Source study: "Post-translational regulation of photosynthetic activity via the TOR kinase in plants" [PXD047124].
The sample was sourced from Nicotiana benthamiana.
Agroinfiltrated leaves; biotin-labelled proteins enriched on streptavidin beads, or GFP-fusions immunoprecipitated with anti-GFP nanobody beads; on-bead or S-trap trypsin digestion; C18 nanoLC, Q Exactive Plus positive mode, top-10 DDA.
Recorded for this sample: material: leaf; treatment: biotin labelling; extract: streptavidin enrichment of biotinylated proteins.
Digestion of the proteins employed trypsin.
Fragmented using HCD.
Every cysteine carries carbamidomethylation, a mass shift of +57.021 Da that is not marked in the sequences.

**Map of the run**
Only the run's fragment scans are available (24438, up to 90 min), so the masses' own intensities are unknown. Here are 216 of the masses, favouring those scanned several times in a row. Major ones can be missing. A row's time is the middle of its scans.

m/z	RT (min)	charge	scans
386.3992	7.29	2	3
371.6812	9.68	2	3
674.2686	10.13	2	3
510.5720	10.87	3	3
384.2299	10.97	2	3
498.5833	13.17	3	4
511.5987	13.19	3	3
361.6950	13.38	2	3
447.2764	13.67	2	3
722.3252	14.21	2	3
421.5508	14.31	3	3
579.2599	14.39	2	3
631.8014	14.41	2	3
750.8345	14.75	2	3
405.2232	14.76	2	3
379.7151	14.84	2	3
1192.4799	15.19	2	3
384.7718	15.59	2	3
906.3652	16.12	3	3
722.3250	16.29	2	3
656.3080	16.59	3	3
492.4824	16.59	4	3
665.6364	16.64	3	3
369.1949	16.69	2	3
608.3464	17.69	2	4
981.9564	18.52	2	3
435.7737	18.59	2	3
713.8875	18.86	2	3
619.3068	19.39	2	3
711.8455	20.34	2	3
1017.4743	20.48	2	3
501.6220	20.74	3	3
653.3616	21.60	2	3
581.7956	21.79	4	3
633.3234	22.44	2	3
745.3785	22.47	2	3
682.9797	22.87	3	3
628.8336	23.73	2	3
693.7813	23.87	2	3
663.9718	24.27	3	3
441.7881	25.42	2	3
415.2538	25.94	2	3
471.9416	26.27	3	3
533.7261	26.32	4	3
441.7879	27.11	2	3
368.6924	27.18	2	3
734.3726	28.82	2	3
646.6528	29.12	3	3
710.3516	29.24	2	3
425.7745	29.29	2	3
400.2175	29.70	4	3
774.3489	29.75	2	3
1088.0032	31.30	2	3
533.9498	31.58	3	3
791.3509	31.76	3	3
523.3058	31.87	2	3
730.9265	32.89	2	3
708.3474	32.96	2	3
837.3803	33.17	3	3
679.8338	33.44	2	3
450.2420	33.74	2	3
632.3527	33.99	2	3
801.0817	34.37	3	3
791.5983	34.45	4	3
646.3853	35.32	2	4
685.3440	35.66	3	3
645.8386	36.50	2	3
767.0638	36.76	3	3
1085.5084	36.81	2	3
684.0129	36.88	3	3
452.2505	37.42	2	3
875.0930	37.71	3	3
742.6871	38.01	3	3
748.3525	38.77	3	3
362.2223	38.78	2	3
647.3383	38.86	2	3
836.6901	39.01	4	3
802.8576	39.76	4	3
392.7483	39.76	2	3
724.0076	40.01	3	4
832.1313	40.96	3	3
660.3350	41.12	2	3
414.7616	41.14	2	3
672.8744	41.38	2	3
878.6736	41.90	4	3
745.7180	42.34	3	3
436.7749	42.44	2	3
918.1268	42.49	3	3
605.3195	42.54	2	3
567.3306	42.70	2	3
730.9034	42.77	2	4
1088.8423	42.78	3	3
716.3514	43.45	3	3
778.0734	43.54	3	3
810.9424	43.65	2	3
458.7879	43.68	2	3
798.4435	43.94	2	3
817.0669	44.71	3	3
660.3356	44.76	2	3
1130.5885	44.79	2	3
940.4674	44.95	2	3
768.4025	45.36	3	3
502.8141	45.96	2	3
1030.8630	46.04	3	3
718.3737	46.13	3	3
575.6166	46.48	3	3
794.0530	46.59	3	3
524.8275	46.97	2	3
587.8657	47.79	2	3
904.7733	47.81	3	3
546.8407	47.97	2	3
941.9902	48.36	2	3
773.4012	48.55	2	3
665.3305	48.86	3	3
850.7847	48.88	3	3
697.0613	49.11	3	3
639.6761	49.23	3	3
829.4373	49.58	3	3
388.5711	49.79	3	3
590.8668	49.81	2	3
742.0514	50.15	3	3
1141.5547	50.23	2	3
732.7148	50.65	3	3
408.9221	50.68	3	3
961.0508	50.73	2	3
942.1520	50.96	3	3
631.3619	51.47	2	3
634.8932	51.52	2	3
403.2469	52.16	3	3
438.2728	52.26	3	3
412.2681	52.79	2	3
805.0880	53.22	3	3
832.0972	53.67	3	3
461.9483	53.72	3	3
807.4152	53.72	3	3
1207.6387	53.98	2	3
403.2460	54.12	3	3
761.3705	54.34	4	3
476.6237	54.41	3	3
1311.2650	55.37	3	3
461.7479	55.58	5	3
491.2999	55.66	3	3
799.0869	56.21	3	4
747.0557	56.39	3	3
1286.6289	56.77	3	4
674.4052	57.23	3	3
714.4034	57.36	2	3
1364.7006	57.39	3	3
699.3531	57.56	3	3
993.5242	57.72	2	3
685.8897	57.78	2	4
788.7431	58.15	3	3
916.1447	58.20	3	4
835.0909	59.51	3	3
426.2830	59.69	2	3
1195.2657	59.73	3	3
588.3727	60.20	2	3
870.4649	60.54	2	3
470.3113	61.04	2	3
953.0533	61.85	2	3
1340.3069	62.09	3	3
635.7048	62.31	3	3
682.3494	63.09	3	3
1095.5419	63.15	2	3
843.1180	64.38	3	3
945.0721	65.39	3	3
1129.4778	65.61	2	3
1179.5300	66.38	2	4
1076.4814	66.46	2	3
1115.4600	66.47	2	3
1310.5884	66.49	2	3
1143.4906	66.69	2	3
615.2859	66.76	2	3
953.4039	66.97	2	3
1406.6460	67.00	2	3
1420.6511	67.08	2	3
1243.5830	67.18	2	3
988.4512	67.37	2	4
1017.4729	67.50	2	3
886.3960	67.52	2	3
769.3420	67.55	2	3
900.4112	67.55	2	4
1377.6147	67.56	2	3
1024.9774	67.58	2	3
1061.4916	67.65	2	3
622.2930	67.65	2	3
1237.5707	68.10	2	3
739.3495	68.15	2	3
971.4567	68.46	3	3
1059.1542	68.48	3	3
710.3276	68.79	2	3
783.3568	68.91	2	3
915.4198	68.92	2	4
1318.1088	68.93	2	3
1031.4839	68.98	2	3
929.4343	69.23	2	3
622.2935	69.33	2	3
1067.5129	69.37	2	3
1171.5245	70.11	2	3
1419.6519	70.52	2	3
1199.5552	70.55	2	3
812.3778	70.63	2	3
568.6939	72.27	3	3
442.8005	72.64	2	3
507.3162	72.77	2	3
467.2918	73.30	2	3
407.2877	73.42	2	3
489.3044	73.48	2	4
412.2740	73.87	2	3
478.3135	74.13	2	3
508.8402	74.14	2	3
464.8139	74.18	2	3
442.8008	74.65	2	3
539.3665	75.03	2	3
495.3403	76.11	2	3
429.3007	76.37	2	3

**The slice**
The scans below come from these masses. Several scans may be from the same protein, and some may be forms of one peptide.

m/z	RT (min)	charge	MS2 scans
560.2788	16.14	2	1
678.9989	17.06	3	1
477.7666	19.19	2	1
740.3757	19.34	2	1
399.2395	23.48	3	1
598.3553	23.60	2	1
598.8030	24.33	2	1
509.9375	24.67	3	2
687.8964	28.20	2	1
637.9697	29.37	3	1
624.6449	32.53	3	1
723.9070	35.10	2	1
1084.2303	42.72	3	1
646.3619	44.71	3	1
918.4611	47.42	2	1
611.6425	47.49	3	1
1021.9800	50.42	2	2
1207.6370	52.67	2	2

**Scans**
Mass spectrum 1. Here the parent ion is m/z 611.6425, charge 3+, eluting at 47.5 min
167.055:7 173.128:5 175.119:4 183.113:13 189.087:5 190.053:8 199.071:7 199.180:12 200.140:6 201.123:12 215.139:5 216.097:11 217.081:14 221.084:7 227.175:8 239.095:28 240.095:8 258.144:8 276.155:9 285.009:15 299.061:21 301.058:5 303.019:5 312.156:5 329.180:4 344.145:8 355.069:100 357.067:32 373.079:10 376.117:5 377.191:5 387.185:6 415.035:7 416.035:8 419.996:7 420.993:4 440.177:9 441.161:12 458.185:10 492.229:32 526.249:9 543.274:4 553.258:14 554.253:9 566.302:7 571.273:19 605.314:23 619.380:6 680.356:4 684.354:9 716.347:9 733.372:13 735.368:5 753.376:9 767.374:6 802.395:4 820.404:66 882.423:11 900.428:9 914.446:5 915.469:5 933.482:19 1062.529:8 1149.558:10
Peak labels: y7+ = 820.404, y4+ = 492.229, y5+ = 605.314, y8+ = 933.482, b5+ = 571.273, internal SE = 217.081, b5-H2O+ = 553.258, internal LS-H2O = 183.113, y6+ = 733.372, internal IL-CO = 199.180, b4-NH3+ = 441.161, internal LS = 201.123, internal SQ = 216.097, b8-H2O+ = 882.423, y10+ = 1149.558, b4+ = 458.185, b6+ = 684.354, b4-H2O+ = 440.177, y2+ = 276.155, b7-H2O+ = 753.376, b8+ = 900.428, y6-NH3+ = 716.347, y2-H2O+ = 258.144, internal IL = 227.175, internal DDI = 344.145, y9+ = 1062.529, internal SE-H2O = 199.071, y3-H2O+ = 387.185, a2+ = 200.140, y8-H2O+ = 915.469, internal LS-CO = 173.128, internal SE-CO = 189.087, y7-H2O+ = 802.395, a5+ = 543.274, internal LSQ = 329.180
Best hit: QVDDILSELSQLSEEK
Match probability: 99%

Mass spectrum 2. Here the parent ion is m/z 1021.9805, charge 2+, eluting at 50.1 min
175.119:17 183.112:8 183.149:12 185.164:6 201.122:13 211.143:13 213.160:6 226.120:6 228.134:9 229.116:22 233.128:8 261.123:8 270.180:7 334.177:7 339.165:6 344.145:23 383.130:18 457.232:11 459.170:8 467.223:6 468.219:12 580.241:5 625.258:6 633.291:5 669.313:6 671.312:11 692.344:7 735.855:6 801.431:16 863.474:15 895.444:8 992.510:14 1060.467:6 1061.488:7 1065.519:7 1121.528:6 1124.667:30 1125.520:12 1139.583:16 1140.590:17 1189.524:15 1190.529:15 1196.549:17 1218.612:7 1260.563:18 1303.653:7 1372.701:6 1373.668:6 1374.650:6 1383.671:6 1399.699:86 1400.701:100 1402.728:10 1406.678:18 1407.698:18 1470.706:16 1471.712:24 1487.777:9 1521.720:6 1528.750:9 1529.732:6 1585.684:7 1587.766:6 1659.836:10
Peak labels: y12+ iso1 = 1471.712, b2+ = 229.116, y10+ = 1260.563, y1+ = 175.119, y12+ = 1470.706, y9+ iso1 = 1190.529, y9+ = 1189.524, a2+ = 201.122, y9-CH4SO+ = 1125.520, b4+ = 457.232, y5+ = 671.312, y8+ = 1060.467, y12++ = 735.855, y11+ = 1373.668, b6+ = 669.313, y13-CH4SO+ = 1521.720, y3+ = 467.223
Best hit: IDLDDPLAEELM(ox)GFYER via the M+1 peak
Match probability: 99%

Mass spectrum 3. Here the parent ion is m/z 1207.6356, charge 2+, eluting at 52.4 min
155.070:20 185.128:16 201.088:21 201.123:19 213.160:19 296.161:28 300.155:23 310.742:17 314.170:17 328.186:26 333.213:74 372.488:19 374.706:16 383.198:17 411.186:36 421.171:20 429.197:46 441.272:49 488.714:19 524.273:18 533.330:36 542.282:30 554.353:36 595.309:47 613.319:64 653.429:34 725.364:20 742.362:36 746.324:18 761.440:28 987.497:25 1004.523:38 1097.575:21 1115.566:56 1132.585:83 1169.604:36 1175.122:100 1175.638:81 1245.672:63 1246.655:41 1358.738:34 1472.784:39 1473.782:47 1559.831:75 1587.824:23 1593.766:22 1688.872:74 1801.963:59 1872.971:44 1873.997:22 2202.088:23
Peak labels: y10+ = 1132.585, y14+ = 1559.831, y15+ = 1688.872, y3+ = 333.213, b6+ = 613.319, y11+ = 1245.672, y16+ = 1801.963, y10-NH3+ = 1115.566, b6-H2O+ = 595.309, y13+ iso1 = 1473.782, b4+ = 429.197, y17+ = 1872.971, y13+ = 1472.784, y9+ = 1004.523, b11+ = 1169.604, b4-H2O+ = 411.186, y5+ = 533.330, y12+ = 1358.738, b5+ = 542.282, b3-H2O+ = 296.161, y7+ = 761.440, y9-NH3+ = 987.497, internal ALD = 300.155, b2+ = 201.088, internal SI = 201.123, b5-H2O+ = 524.273, b3+ = 314.170, internal AL = 185.128
Best hit: EALDLALESNLIQQDLDSISVK
Match probability: 99%

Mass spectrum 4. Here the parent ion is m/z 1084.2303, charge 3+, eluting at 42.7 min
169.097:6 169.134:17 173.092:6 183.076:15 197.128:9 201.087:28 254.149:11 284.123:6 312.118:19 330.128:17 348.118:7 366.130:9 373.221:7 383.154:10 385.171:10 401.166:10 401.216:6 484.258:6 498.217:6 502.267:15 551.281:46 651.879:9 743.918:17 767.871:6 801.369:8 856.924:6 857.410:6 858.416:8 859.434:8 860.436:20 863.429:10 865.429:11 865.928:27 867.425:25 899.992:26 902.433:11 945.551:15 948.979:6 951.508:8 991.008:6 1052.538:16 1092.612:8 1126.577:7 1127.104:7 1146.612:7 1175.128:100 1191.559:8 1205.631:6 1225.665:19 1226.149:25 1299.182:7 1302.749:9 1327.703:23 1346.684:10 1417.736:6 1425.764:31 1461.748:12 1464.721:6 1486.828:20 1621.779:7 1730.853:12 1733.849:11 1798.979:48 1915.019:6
Peak labels: y23++ = 1175.128, y18+ = 1798.979, internal PPQLD = 551.281, y28++ = 1425.764, b2+ = 201.087, y18++ = 899.992, y26++ = 1327.703, y15+ = 1486.828, y24++ = 1225.665, b3-H2O+ = 312.118, y15++ = 743.918, internal PV-CO = 169.134, b3+ = 330.128, internal PVGFT = 502.267, b2-H2O+ = 183.076, y10+ = 945.551, b9+ = 902.433, internal PVG = 254.149, b4-H2O+ = 383.154, b4+ = 401.166, y13+ = 1302.749, internal PV = 197.128, y13++ = 651.879, b8+ = 801.369, y11+ = 1092.612, y25++ = 1299.182, y19-NH3++ = 948.979, a2+ = 173.092, internal AP = 169.097, b5+ = 498.217, internal PVGF = 401.216
Best hit: EAEAPVGFTPPQLDPNTPSPIFGGSTGGLLRK
Match probability: 90%

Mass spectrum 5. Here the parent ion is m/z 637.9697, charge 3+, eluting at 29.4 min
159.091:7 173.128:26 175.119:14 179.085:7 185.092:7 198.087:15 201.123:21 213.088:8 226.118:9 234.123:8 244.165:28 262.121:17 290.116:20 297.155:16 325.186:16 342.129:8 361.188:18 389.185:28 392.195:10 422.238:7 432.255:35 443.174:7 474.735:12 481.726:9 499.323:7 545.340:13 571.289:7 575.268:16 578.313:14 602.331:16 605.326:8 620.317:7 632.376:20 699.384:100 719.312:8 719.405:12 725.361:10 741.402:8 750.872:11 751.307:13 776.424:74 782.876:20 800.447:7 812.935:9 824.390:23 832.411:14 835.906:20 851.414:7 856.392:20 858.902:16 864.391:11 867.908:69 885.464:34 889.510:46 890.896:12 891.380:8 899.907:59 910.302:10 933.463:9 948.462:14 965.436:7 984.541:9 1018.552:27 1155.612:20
Peak labels: y8+ = 776.424, y16-CH4SO++ = 867.908, y16++ = 899.907, y9+ = 889.510, y4+ = 432.255, y10+ = 1018.552, a2+ = 173.128, y15-CH4SO++ = 824.390, b2+ = 201.123, y14++ = 782.876, y11+ = 1155.612, y6+ = 632.376, y15++ = 856.392, y1+ = 175.119, y11++ = 578.313, y5+ = 545.340, y7+ = 719.405, y16-H2O++ = 890.896, y14-CH4SO++ = 750.872, y13++ = 725.361
Best hit: ISM(ox)DFM(ox)HELGSSLGTVR
Match probability: 99%

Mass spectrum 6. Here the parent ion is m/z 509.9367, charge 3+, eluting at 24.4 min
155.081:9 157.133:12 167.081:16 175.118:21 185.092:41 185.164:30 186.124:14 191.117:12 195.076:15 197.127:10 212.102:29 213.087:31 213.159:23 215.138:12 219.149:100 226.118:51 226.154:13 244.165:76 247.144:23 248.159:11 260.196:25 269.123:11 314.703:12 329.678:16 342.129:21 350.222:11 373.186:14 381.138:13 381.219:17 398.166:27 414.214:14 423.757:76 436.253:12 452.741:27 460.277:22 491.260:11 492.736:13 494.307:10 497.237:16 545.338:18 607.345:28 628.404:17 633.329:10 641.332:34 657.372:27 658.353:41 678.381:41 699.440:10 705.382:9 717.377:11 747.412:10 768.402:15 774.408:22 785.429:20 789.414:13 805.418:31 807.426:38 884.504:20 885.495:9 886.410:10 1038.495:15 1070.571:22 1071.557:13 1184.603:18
Peak labels: a2+ = 219.149, y2+ = 244.165, y11++ = 641.332, internal PNGE = 398.166, y5+ = 657.372, b2+ = 247.144, y9+ = 1070.571, y6+ = 785.429, y7+ = 884.504, y10+ = 1184.603, internal PNGEV = 497.237, y6-NH3+ = 768.402, internal YLH = 414.214, y2-H2O+ = 226.154, y3++ = 191.117, internal PNG = 269.123, y4+ = 494.307
Best hit: VFPNGEVQYLHPK
Match probability: 99%

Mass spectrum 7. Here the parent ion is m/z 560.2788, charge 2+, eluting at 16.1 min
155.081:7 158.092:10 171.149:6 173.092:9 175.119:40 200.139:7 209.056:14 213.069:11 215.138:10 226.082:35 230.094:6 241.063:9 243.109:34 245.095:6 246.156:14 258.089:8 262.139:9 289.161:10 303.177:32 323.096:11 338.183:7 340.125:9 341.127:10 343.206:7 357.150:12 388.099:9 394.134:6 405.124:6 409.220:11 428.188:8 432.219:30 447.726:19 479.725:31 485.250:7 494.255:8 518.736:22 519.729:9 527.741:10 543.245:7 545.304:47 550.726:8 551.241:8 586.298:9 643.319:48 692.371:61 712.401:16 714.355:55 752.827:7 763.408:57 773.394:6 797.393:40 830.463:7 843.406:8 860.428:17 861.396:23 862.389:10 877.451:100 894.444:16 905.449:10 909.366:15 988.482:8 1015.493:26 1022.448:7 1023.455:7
Peak labels: y7+ = 877.451, y5+ = 692.371, y6+ = 763.408, y4+ = 545.304, y1+ = 175.119, b2-NH3+ = 226.082, b2+ = 243.109, y2+ = 303.177, y3+ = 432.219, y7-NH3+ = 860.428, b3+ = 357.150, y1-NH3+ = 158.092, b3-NH3+ = 340.125, y8-NH3+ = 988.482, b4+ = 428.188, y8-H2O++ = 494.255
Best hit: NQNAFLEQR
Match probability: 99%
Apparently also in the isolation window: CPM(ox)AGTFYR/2 at m/z 559.74, with b2+ = 258.089, y2+ = 338.183, b3+ = 405.124, y3+ = 485.250, y4+ = 586.298, y5+ = 643.319, y6+ = 714.355, y7+ = 861.396

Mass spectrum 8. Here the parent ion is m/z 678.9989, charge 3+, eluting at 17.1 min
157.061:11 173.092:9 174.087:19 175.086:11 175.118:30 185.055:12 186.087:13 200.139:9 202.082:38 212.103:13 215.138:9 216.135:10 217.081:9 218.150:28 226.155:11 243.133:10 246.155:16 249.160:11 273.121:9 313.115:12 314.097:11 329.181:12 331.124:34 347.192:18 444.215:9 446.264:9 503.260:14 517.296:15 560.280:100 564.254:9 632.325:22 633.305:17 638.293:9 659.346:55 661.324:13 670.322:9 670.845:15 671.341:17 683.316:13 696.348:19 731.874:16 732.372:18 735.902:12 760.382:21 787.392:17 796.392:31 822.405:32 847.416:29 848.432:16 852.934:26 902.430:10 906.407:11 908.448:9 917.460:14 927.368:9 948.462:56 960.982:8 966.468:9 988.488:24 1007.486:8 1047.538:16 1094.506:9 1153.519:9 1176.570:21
Peak labels: y9+ = 948.462, b2+ = 202.082, b3+ = 331.124, y15++ = 796.392, y8+ = 847.416, y2+ = 218.150, y16++ = 852.934, y6+ = 632.325, y7+ = 760.382, y11+ = 1176.570, a2+ = 174.087, y13++ = 696.348, y3+ = 347.192, y14++ iso1 = 732.372, y15-H2O++ = 787.392, y14++ = 731.874, y10+ = 1047.538, y5+ = 517.296, y17++ = 917.460, y3-H2O+ = 329.181, b2-NH3+ = 185.055, b3-H2O+ = 313.115, b3-NH3+ = 314.097, internal EL = 243.133, internal SK = 216.135, y17-H2O++ = 908.448, internal EL-CO = 215.138, internal SE = 217.081, y2-H2O+ = 200.139, y4+ = 446.264, y18++ = 960.982
Best hit: NSELEASKEVTSQDAVEAK
Match probability: 99%

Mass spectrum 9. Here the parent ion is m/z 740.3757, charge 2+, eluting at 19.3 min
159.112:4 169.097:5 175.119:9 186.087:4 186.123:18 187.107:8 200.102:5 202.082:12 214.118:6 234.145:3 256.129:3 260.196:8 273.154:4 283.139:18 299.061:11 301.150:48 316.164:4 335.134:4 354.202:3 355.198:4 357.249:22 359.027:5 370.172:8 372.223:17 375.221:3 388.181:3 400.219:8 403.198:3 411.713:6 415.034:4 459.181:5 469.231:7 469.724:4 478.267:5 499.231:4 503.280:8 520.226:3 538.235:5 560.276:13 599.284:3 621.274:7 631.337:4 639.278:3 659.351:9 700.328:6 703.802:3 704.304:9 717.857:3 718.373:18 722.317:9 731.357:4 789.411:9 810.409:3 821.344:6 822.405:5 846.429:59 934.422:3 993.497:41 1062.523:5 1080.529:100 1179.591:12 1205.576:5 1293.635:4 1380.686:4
Peak labels: y10+ = 1080.529, y8+ = 846.429, b3+ = 301.150, y9+ = 993.497, internal NV-CO = 186.123, b3-H2O+ = 283.139, y6+ = 718.373, a4+ = 372.223, internal SN = 202.082, y11+ = 1179.591, y7+ = 789.411, b4+ = 400.219, b2+ = 187.107, y4+ = 503.280, y2+ = 260.196, b5-H2O+ = 469.231, internal NV = 214.118, b2-H2O+ = 169.097, y10-H2O+ = 1062.523, internal SQQD = 459.181, a3+ = 273.154, a2+ = 159.112, y5+ = 631.337, y13+ = 1380.686, y12+ = 1293.635, precursor-H2O++ = 731.357, y3+ = 375.221, internal SNVS = 388.181
Best hit: VSNVSFGASQQDIK
Match probability: 99%

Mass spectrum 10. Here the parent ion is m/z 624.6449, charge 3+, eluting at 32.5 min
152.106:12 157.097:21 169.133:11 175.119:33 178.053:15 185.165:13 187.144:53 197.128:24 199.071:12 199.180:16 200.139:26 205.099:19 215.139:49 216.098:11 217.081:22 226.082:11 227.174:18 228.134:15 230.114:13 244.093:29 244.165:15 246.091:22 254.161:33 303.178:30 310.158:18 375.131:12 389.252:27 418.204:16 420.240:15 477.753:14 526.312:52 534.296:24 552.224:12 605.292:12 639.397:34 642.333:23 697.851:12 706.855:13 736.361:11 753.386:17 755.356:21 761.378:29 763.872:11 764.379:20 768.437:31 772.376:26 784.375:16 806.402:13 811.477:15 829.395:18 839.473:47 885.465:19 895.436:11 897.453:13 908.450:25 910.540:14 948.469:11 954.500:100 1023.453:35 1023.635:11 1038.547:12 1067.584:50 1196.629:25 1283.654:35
Peak labels: y7+ = 954.500, y8+ = 1067.584, y10+ = 1283.654, y9+ = 1196.629, y8++ = 534.296, y10++ = 642.333, y7++ = 477.753
Best hit: EVIDMSELYTDIMRR via the M+1 peak
Match probability: 60%

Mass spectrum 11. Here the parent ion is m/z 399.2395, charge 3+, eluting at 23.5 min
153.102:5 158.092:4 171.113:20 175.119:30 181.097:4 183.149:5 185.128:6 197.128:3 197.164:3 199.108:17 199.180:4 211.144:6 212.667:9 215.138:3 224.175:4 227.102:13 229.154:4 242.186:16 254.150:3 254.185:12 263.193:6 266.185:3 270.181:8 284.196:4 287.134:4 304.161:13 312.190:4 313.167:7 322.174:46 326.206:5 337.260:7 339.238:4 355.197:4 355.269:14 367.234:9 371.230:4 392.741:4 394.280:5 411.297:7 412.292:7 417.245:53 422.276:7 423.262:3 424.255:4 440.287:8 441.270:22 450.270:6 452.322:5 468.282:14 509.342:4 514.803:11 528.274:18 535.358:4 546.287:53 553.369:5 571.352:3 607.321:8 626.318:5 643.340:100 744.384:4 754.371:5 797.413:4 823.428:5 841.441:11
Peak labels: y5+ = 643.340, y3+ = 417.245, y4+ = 546.287, y5++ = 322.174, y1+ = 175.119, internal PT-CO = 171.113, y4-H2O+ = 528.274, internal PT = 199.108, b2+ = 242.186, b3+ = 355.269, y2+ = 304.161, internal PE = 227.102, y7+ = 841.441, internal KLPT = 440.287, y5-H2O++ = 313.167, b3-H2O+ = 337.260, internal LP = 211.144, y7-H2O+ = 823.428, y5-NH3+ = 626.318, b5+ = 553.369, b4+ = 452.322, internal LP-CO = 183.149, b5-H2O+ = 535.358, b2-H2O+ = 224.175, y6+ = 744.384, internal KLP = 339.238, y2-NH3+ = 287.134, internal LPT = 312.190, y1-NH3+ = 158.092, internal PT-H2O = 181.097
Best hit: LKLPTPELER
Match probability: 99%

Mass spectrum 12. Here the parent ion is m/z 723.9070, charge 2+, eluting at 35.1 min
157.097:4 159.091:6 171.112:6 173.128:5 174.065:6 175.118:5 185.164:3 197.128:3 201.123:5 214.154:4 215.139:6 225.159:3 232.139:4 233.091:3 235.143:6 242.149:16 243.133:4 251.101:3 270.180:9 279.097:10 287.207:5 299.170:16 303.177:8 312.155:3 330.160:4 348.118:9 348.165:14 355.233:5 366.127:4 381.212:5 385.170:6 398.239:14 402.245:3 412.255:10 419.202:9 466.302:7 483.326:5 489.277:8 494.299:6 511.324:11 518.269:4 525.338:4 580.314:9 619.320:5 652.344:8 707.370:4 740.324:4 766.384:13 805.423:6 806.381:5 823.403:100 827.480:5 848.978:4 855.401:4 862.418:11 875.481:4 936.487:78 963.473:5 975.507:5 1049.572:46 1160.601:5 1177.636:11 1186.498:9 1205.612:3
Peak labels: y8+ = 823.403, y9+ = 936.487, y10+ = 1049.572, internal GLQ = 299.170, internal LQ = 242.149, b4+ = 398.239, y7+ = 766.384, y11+ = 1177.636, b5+ = 511.324, internal GLQL = 412.255, y11-H2O++ = 580.314, b3+ = 270.180, y6+ = 652.344, y5+ = 489.277, y3+ = 303.177, internal GL = 171.112, b5-NH3+ = 494.299, a5+ = 483.326, y1+ = 175.118, y8-NH3+ = 806.381, b4-NH3+ = 381.212, internal LQL = 355.233, y11-NH3+ = 1160.601, y2+ = 232.139, internal LQ-CO = 214.154, b2+ = 157.097, internal YS = 251.101, y4+ = 402.245, internal YS-H2O = 233.091
Best hit: VGLQLLGNYSVAGR
Match probability: 99%

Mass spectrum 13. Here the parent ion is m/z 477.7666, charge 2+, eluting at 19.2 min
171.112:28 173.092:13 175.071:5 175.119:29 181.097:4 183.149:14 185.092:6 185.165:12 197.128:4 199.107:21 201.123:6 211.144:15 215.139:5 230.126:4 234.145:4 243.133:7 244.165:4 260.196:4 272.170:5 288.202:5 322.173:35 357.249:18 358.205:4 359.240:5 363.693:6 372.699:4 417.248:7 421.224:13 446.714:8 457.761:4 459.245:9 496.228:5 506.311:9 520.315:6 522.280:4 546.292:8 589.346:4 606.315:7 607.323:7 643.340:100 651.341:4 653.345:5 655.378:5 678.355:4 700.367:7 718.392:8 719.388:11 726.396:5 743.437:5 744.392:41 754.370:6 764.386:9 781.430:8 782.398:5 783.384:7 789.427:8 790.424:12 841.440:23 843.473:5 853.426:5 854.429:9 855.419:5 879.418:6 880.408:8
Compared with scan 11, the neutral mass is about 241.18 Da lighter. Shared peaks include that scan's y1+, y3+, y4+, y5+, y5++, y6+ and y7+. Shifted by that mass: that scan's b4+ to 211.144 (b2+ here).
Peak labels: y5+ = 643.340, y6+ = 744.392, y5++ = 322.173, y1+ = 175.119, internal PT-CO = 171.112, y7+ = 841.440, internal PT = 199.107, b2+ = 211.144, a2+ = 183.149, y7++ = 421.224, y4+ = 546.292, internal EL = 243.133, y3+ = 417.248, y6-H2O++ = 363.693, internal EL-CO = 215.139, y6++ = 372.699, internal PT-H2O = 181.097
Best hit: LPTPELER
Match probability: 99%

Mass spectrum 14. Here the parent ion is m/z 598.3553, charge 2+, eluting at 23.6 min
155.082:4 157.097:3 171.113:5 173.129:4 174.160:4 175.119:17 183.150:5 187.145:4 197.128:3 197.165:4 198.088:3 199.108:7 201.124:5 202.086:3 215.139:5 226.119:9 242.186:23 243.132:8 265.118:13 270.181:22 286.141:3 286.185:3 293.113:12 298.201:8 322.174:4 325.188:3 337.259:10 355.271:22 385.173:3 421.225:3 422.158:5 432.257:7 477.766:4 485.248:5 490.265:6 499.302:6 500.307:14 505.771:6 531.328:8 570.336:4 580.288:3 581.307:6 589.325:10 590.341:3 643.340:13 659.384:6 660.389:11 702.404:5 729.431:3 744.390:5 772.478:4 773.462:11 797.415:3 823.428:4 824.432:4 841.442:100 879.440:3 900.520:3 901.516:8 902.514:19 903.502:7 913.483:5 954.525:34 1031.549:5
Same neutral mass as scan 11, in a different charge state and at about the same time. Recurring here: scan 11's b2+, b3+, y1+, y5+, y5++, y6+ and y7+.
Peak labels: y7+ = 841.442, y8+ = 954.525, b2+ = 242.186, b3+ = 355.271, y1+ = 175.119, y5+ = 643.340, b3-H2O+ = 337.259, internal EL = 243.132, internal PT = 199.108, y6+ = 744.390, internal PT-CO = 171.113, internal EL-CO = 215.139, y5++ = 322.174, y7-H2O+ iso1 = 824.432, y8++ = 477.766, y7-H2O+ = 823.428, y7++ = 421.225
Best hit: LKLPTPELER
Match probability: 99%
Apparently also in the isolation window: YEELQVTVGR/2 at m/z 597.31, with b2+ = 293.113, b3+ = 422.158, y4+ = 432.257, y5+ = 531.328, y6+ = 659.384, y8+ = 901.516

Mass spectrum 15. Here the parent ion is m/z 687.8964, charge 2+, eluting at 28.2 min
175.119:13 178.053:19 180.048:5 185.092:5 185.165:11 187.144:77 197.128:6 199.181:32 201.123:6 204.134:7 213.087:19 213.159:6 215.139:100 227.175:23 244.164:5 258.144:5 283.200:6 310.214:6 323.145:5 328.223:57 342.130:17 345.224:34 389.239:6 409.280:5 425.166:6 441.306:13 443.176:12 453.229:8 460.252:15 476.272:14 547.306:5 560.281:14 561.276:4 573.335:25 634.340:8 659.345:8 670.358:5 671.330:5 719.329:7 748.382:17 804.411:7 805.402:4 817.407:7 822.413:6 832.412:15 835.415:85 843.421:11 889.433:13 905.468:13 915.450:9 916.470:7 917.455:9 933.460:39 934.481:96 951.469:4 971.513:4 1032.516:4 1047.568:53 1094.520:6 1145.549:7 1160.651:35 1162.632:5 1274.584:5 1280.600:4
Peak labels: b2+ = 215.139, y9+ = 934.481, y8+ = 835.415, a2+ = 187.144, b3+ = 328.223, y10+ = 1047.568, y11+ = 1160.651, internal LL-CO = 199.181, internal LL = 227.175, y7+ = 748.382, y4+ = 476.272, b4+ = 441.306, internal LV-CO = 185.165, y9-NH3+ = 917.455, y6+ = 634.340, y9-H2O+ = 916.470, y8-H2O+ = 817.407, internal SL = 201.123, y3+ = 389.239, b2-H2O+ = 197.128, b3-H2O+ = 310.214, internal LV = 213.159, y5+ = 547.306, y2-H2O+ = 258.144
Best hit: TLLLVSNSASLEK
Match probability: 99%

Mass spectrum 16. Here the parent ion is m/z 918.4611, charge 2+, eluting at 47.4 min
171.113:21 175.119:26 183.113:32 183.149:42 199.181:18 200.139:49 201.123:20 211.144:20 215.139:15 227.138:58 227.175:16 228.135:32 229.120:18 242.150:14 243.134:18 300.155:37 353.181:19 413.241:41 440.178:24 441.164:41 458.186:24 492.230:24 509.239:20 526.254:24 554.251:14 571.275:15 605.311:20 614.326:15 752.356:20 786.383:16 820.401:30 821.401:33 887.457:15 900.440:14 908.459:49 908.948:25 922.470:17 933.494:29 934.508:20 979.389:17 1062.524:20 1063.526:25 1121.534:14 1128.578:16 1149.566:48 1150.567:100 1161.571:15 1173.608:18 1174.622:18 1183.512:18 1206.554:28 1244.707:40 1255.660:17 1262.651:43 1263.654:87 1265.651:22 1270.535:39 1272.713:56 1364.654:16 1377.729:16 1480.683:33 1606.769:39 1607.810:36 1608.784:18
Peak labels: y10+ iso1 = 1150.567, y11+ iso1 = 1263.654, precursor-NH3++ = 908.459, a2+ = 200.139, y10+ = 1149.566, y11+ = 1262.651, b4-NH3+ = 441.164, y7+ iso1 = 821.401, b2+ = 228.135, y7+ = 820.401, y8+ = 933.494, y9+ iso1 = 1063.526, b4-H2O+ = 440.178, b4+ = 458.186, y4+ = 492.230, y5+ = 605.311, y9+ = 1062.524, b5+ = 571.275, b5-NH3+ = 554.251, b8+ = 900.440
Best hit: QVDDILSELSQLSEEK via the M+3 peak
Match probability: 99%

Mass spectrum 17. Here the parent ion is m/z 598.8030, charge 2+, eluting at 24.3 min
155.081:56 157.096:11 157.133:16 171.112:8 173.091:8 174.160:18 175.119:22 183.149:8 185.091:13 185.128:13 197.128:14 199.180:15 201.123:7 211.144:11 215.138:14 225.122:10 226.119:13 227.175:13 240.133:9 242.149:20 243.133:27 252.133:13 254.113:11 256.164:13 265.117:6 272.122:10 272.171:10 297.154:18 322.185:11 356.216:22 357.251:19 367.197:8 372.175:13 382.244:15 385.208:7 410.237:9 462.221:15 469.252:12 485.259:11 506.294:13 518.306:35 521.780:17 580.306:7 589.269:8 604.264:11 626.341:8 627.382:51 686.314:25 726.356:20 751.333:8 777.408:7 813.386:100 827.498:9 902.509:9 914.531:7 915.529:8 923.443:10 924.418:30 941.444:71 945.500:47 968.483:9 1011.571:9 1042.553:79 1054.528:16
Peak labels: y6+ = 813.386, y7+ = 941.444, y7-NH3+ = 924.418, y1+ = 175.119, y5+ = 726.356, y8+ = 1054.528, y7-H2O++ = 462.221, b3+ = 256.164, y3+ = 469.252, y2+ = 322.185, y7-H2O+ = 923.443, b4-NH3+ = 367.197
Best hit: AAIQSQEFFR
Match probability: 90%

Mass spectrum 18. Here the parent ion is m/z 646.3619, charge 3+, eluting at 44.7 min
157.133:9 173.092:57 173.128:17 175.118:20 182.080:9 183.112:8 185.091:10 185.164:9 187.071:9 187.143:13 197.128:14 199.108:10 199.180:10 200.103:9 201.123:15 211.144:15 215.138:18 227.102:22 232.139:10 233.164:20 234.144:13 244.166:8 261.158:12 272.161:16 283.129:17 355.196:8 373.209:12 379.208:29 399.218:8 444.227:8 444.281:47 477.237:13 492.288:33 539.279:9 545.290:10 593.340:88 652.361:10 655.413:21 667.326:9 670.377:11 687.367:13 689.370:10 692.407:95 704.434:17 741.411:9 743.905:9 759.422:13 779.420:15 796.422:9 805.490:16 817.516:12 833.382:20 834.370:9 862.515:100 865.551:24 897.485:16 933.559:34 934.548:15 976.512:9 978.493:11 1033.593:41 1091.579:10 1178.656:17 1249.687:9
Peak labels: y8+ = 862.515, y6+ = 692.407, y5+ = 593.340, b2+ = 173.092, y9+ = 933.559, y4+ = 492.288, y3+ = 379.208, y1+ = 175.118, internal LF-CO = 233.164, internal TL = 215.138, y12+ = 1178.656, internal VT-CO = 173.128, y7+ = 805.490, b3+ = 272.161, internal VT = 201.123, internal TL-H2O = 197.128, b8+ = 759.422, internal TL-CO = 187.143, b4+ = 373.209, internal LF = 261.158, b7-H2O+ = 670.377, y2+ = 232.139, y13+ = 1249.687, b8-H2O+ = 741.411, a3+ = 244.166, b4-H2O+ = 355.196, internal VT-H2O = 183.112
Best hit: TAVTTTLAGSTAGIVTLFGR
Match probability: 99%

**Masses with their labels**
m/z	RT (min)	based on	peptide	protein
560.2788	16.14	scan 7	NQNAFLEQR	Ataxin-10 isoform X1 (A0A1U7YKI5)
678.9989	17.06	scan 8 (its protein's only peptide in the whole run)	NSELEASKEVTSQDAVEAK	Sphingoid long-chain bases kinase 1 (A0A1U7WLM0) (rests on one peptide)
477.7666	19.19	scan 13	LPTPELER	Potassium transporter (A0A1U7Y1C3)
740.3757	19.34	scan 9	VSNVSFGASQQDIK	Uncharacterized protein LOC104225616 isoform X1 (A0A1U7WET7)
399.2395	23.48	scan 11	LKLPTPELER	Potassium transporter (A0A1U7Y1C3)
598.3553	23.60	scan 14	LKLPTPELER	Potassium transporter (A0A1U7Y1C3)
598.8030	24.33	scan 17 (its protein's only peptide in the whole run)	AAIQSQEFFR	Phosphoinositide phosphatase SAC3-like isoform X1 (A0A1U7W6N2) (rests on one peptide)
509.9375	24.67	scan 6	VFPNGEVQYLHPK	psaD
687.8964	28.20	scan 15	TLLLVSNSASLEK	Ataxin-10 isoform X1 (A0A1U7YKI5)
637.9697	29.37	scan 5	ISM(ox)DFM(ox)HELGSSLGTVR	Potassium transporter (A0A1U7Y1C3)
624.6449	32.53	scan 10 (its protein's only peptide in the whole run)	EVIDMSELYTDIMRR via the M+1 peak (uncertain)	Sphingoid long-chain bases kinase 1 (A0A1U7WLM0), if the peptide is right (rests on one peptide)
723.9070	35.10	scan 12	VGLQLLGNYSVAGR	Ataxin-10 isoform X1 (A0A1U7YKI5)
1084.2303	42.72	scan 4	EAEAPVGFTPPQLDPNTPSPIFGGSTGGLLRK	psaD
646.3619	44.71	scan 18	TAVTTTLAGSTAGIVTLFGR	Ammonium transporter (A0A1U7VIY3)
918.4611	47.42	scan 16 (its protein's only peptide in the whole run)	QVDDILSELSQLSEEK via the M+3 peak	D-xylose-proton symporter-like 2 isoform X1 (A0A1U7WSR5) (rests on one peptide)
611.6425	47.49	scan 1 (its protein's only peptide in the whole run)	QVDDILSELSQLSEEK	D-xylose-proton symporter-like 2 isoform X1 (A0A1U7WSR5) (rests on one peptide)
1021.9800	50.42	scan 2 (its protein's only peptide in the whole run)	IDLDDPLAEELM(ox)GFYER via the M+1 peak	Phosphoinositide phosphatase SAC3-like isoform X1 (A0A1U7W6N2) (rests on one peptide)
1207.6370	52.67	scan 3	EALDLALESNLIQQDLDSISVK	Potassium transporter (A0A1U7Y1C3)

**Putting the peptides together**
- Scans 2 and 17: 2 peptides of Phosphoinositide phosphatase SAC3-like isoform X1 (LOC104225557, A0A1U7W6N2, Nicotiana sylvestris). These scans cover residues 542-558 and 586-595 of its 854 residues.
- Scans 3, 5, 11, 13 and 14: 4 peptides of Potassium transporter (LOC104239602, A0A1U7Y1C3, Nicotiana sylvestris). These scans cover residues 200-209, 583-599 and 698-719 of its 843 residues.
- Scans 4 and 6: 2 peptides of Photosystem I reaction center subunit II, chloroplastic (psaD, P29302, Nicotiana sylvestris). These scans cover residues 56-87 and 151-163 of its 204 residues.
- Scans 7, 12 and 15: 3 peptides of Ataxin-10 isoform X1 (LOC104245785, A0A1U7YKI5, Nicotiana sylvestris). These scans cover residues 28-40, 100-108 and 133-146 of its 504 residues.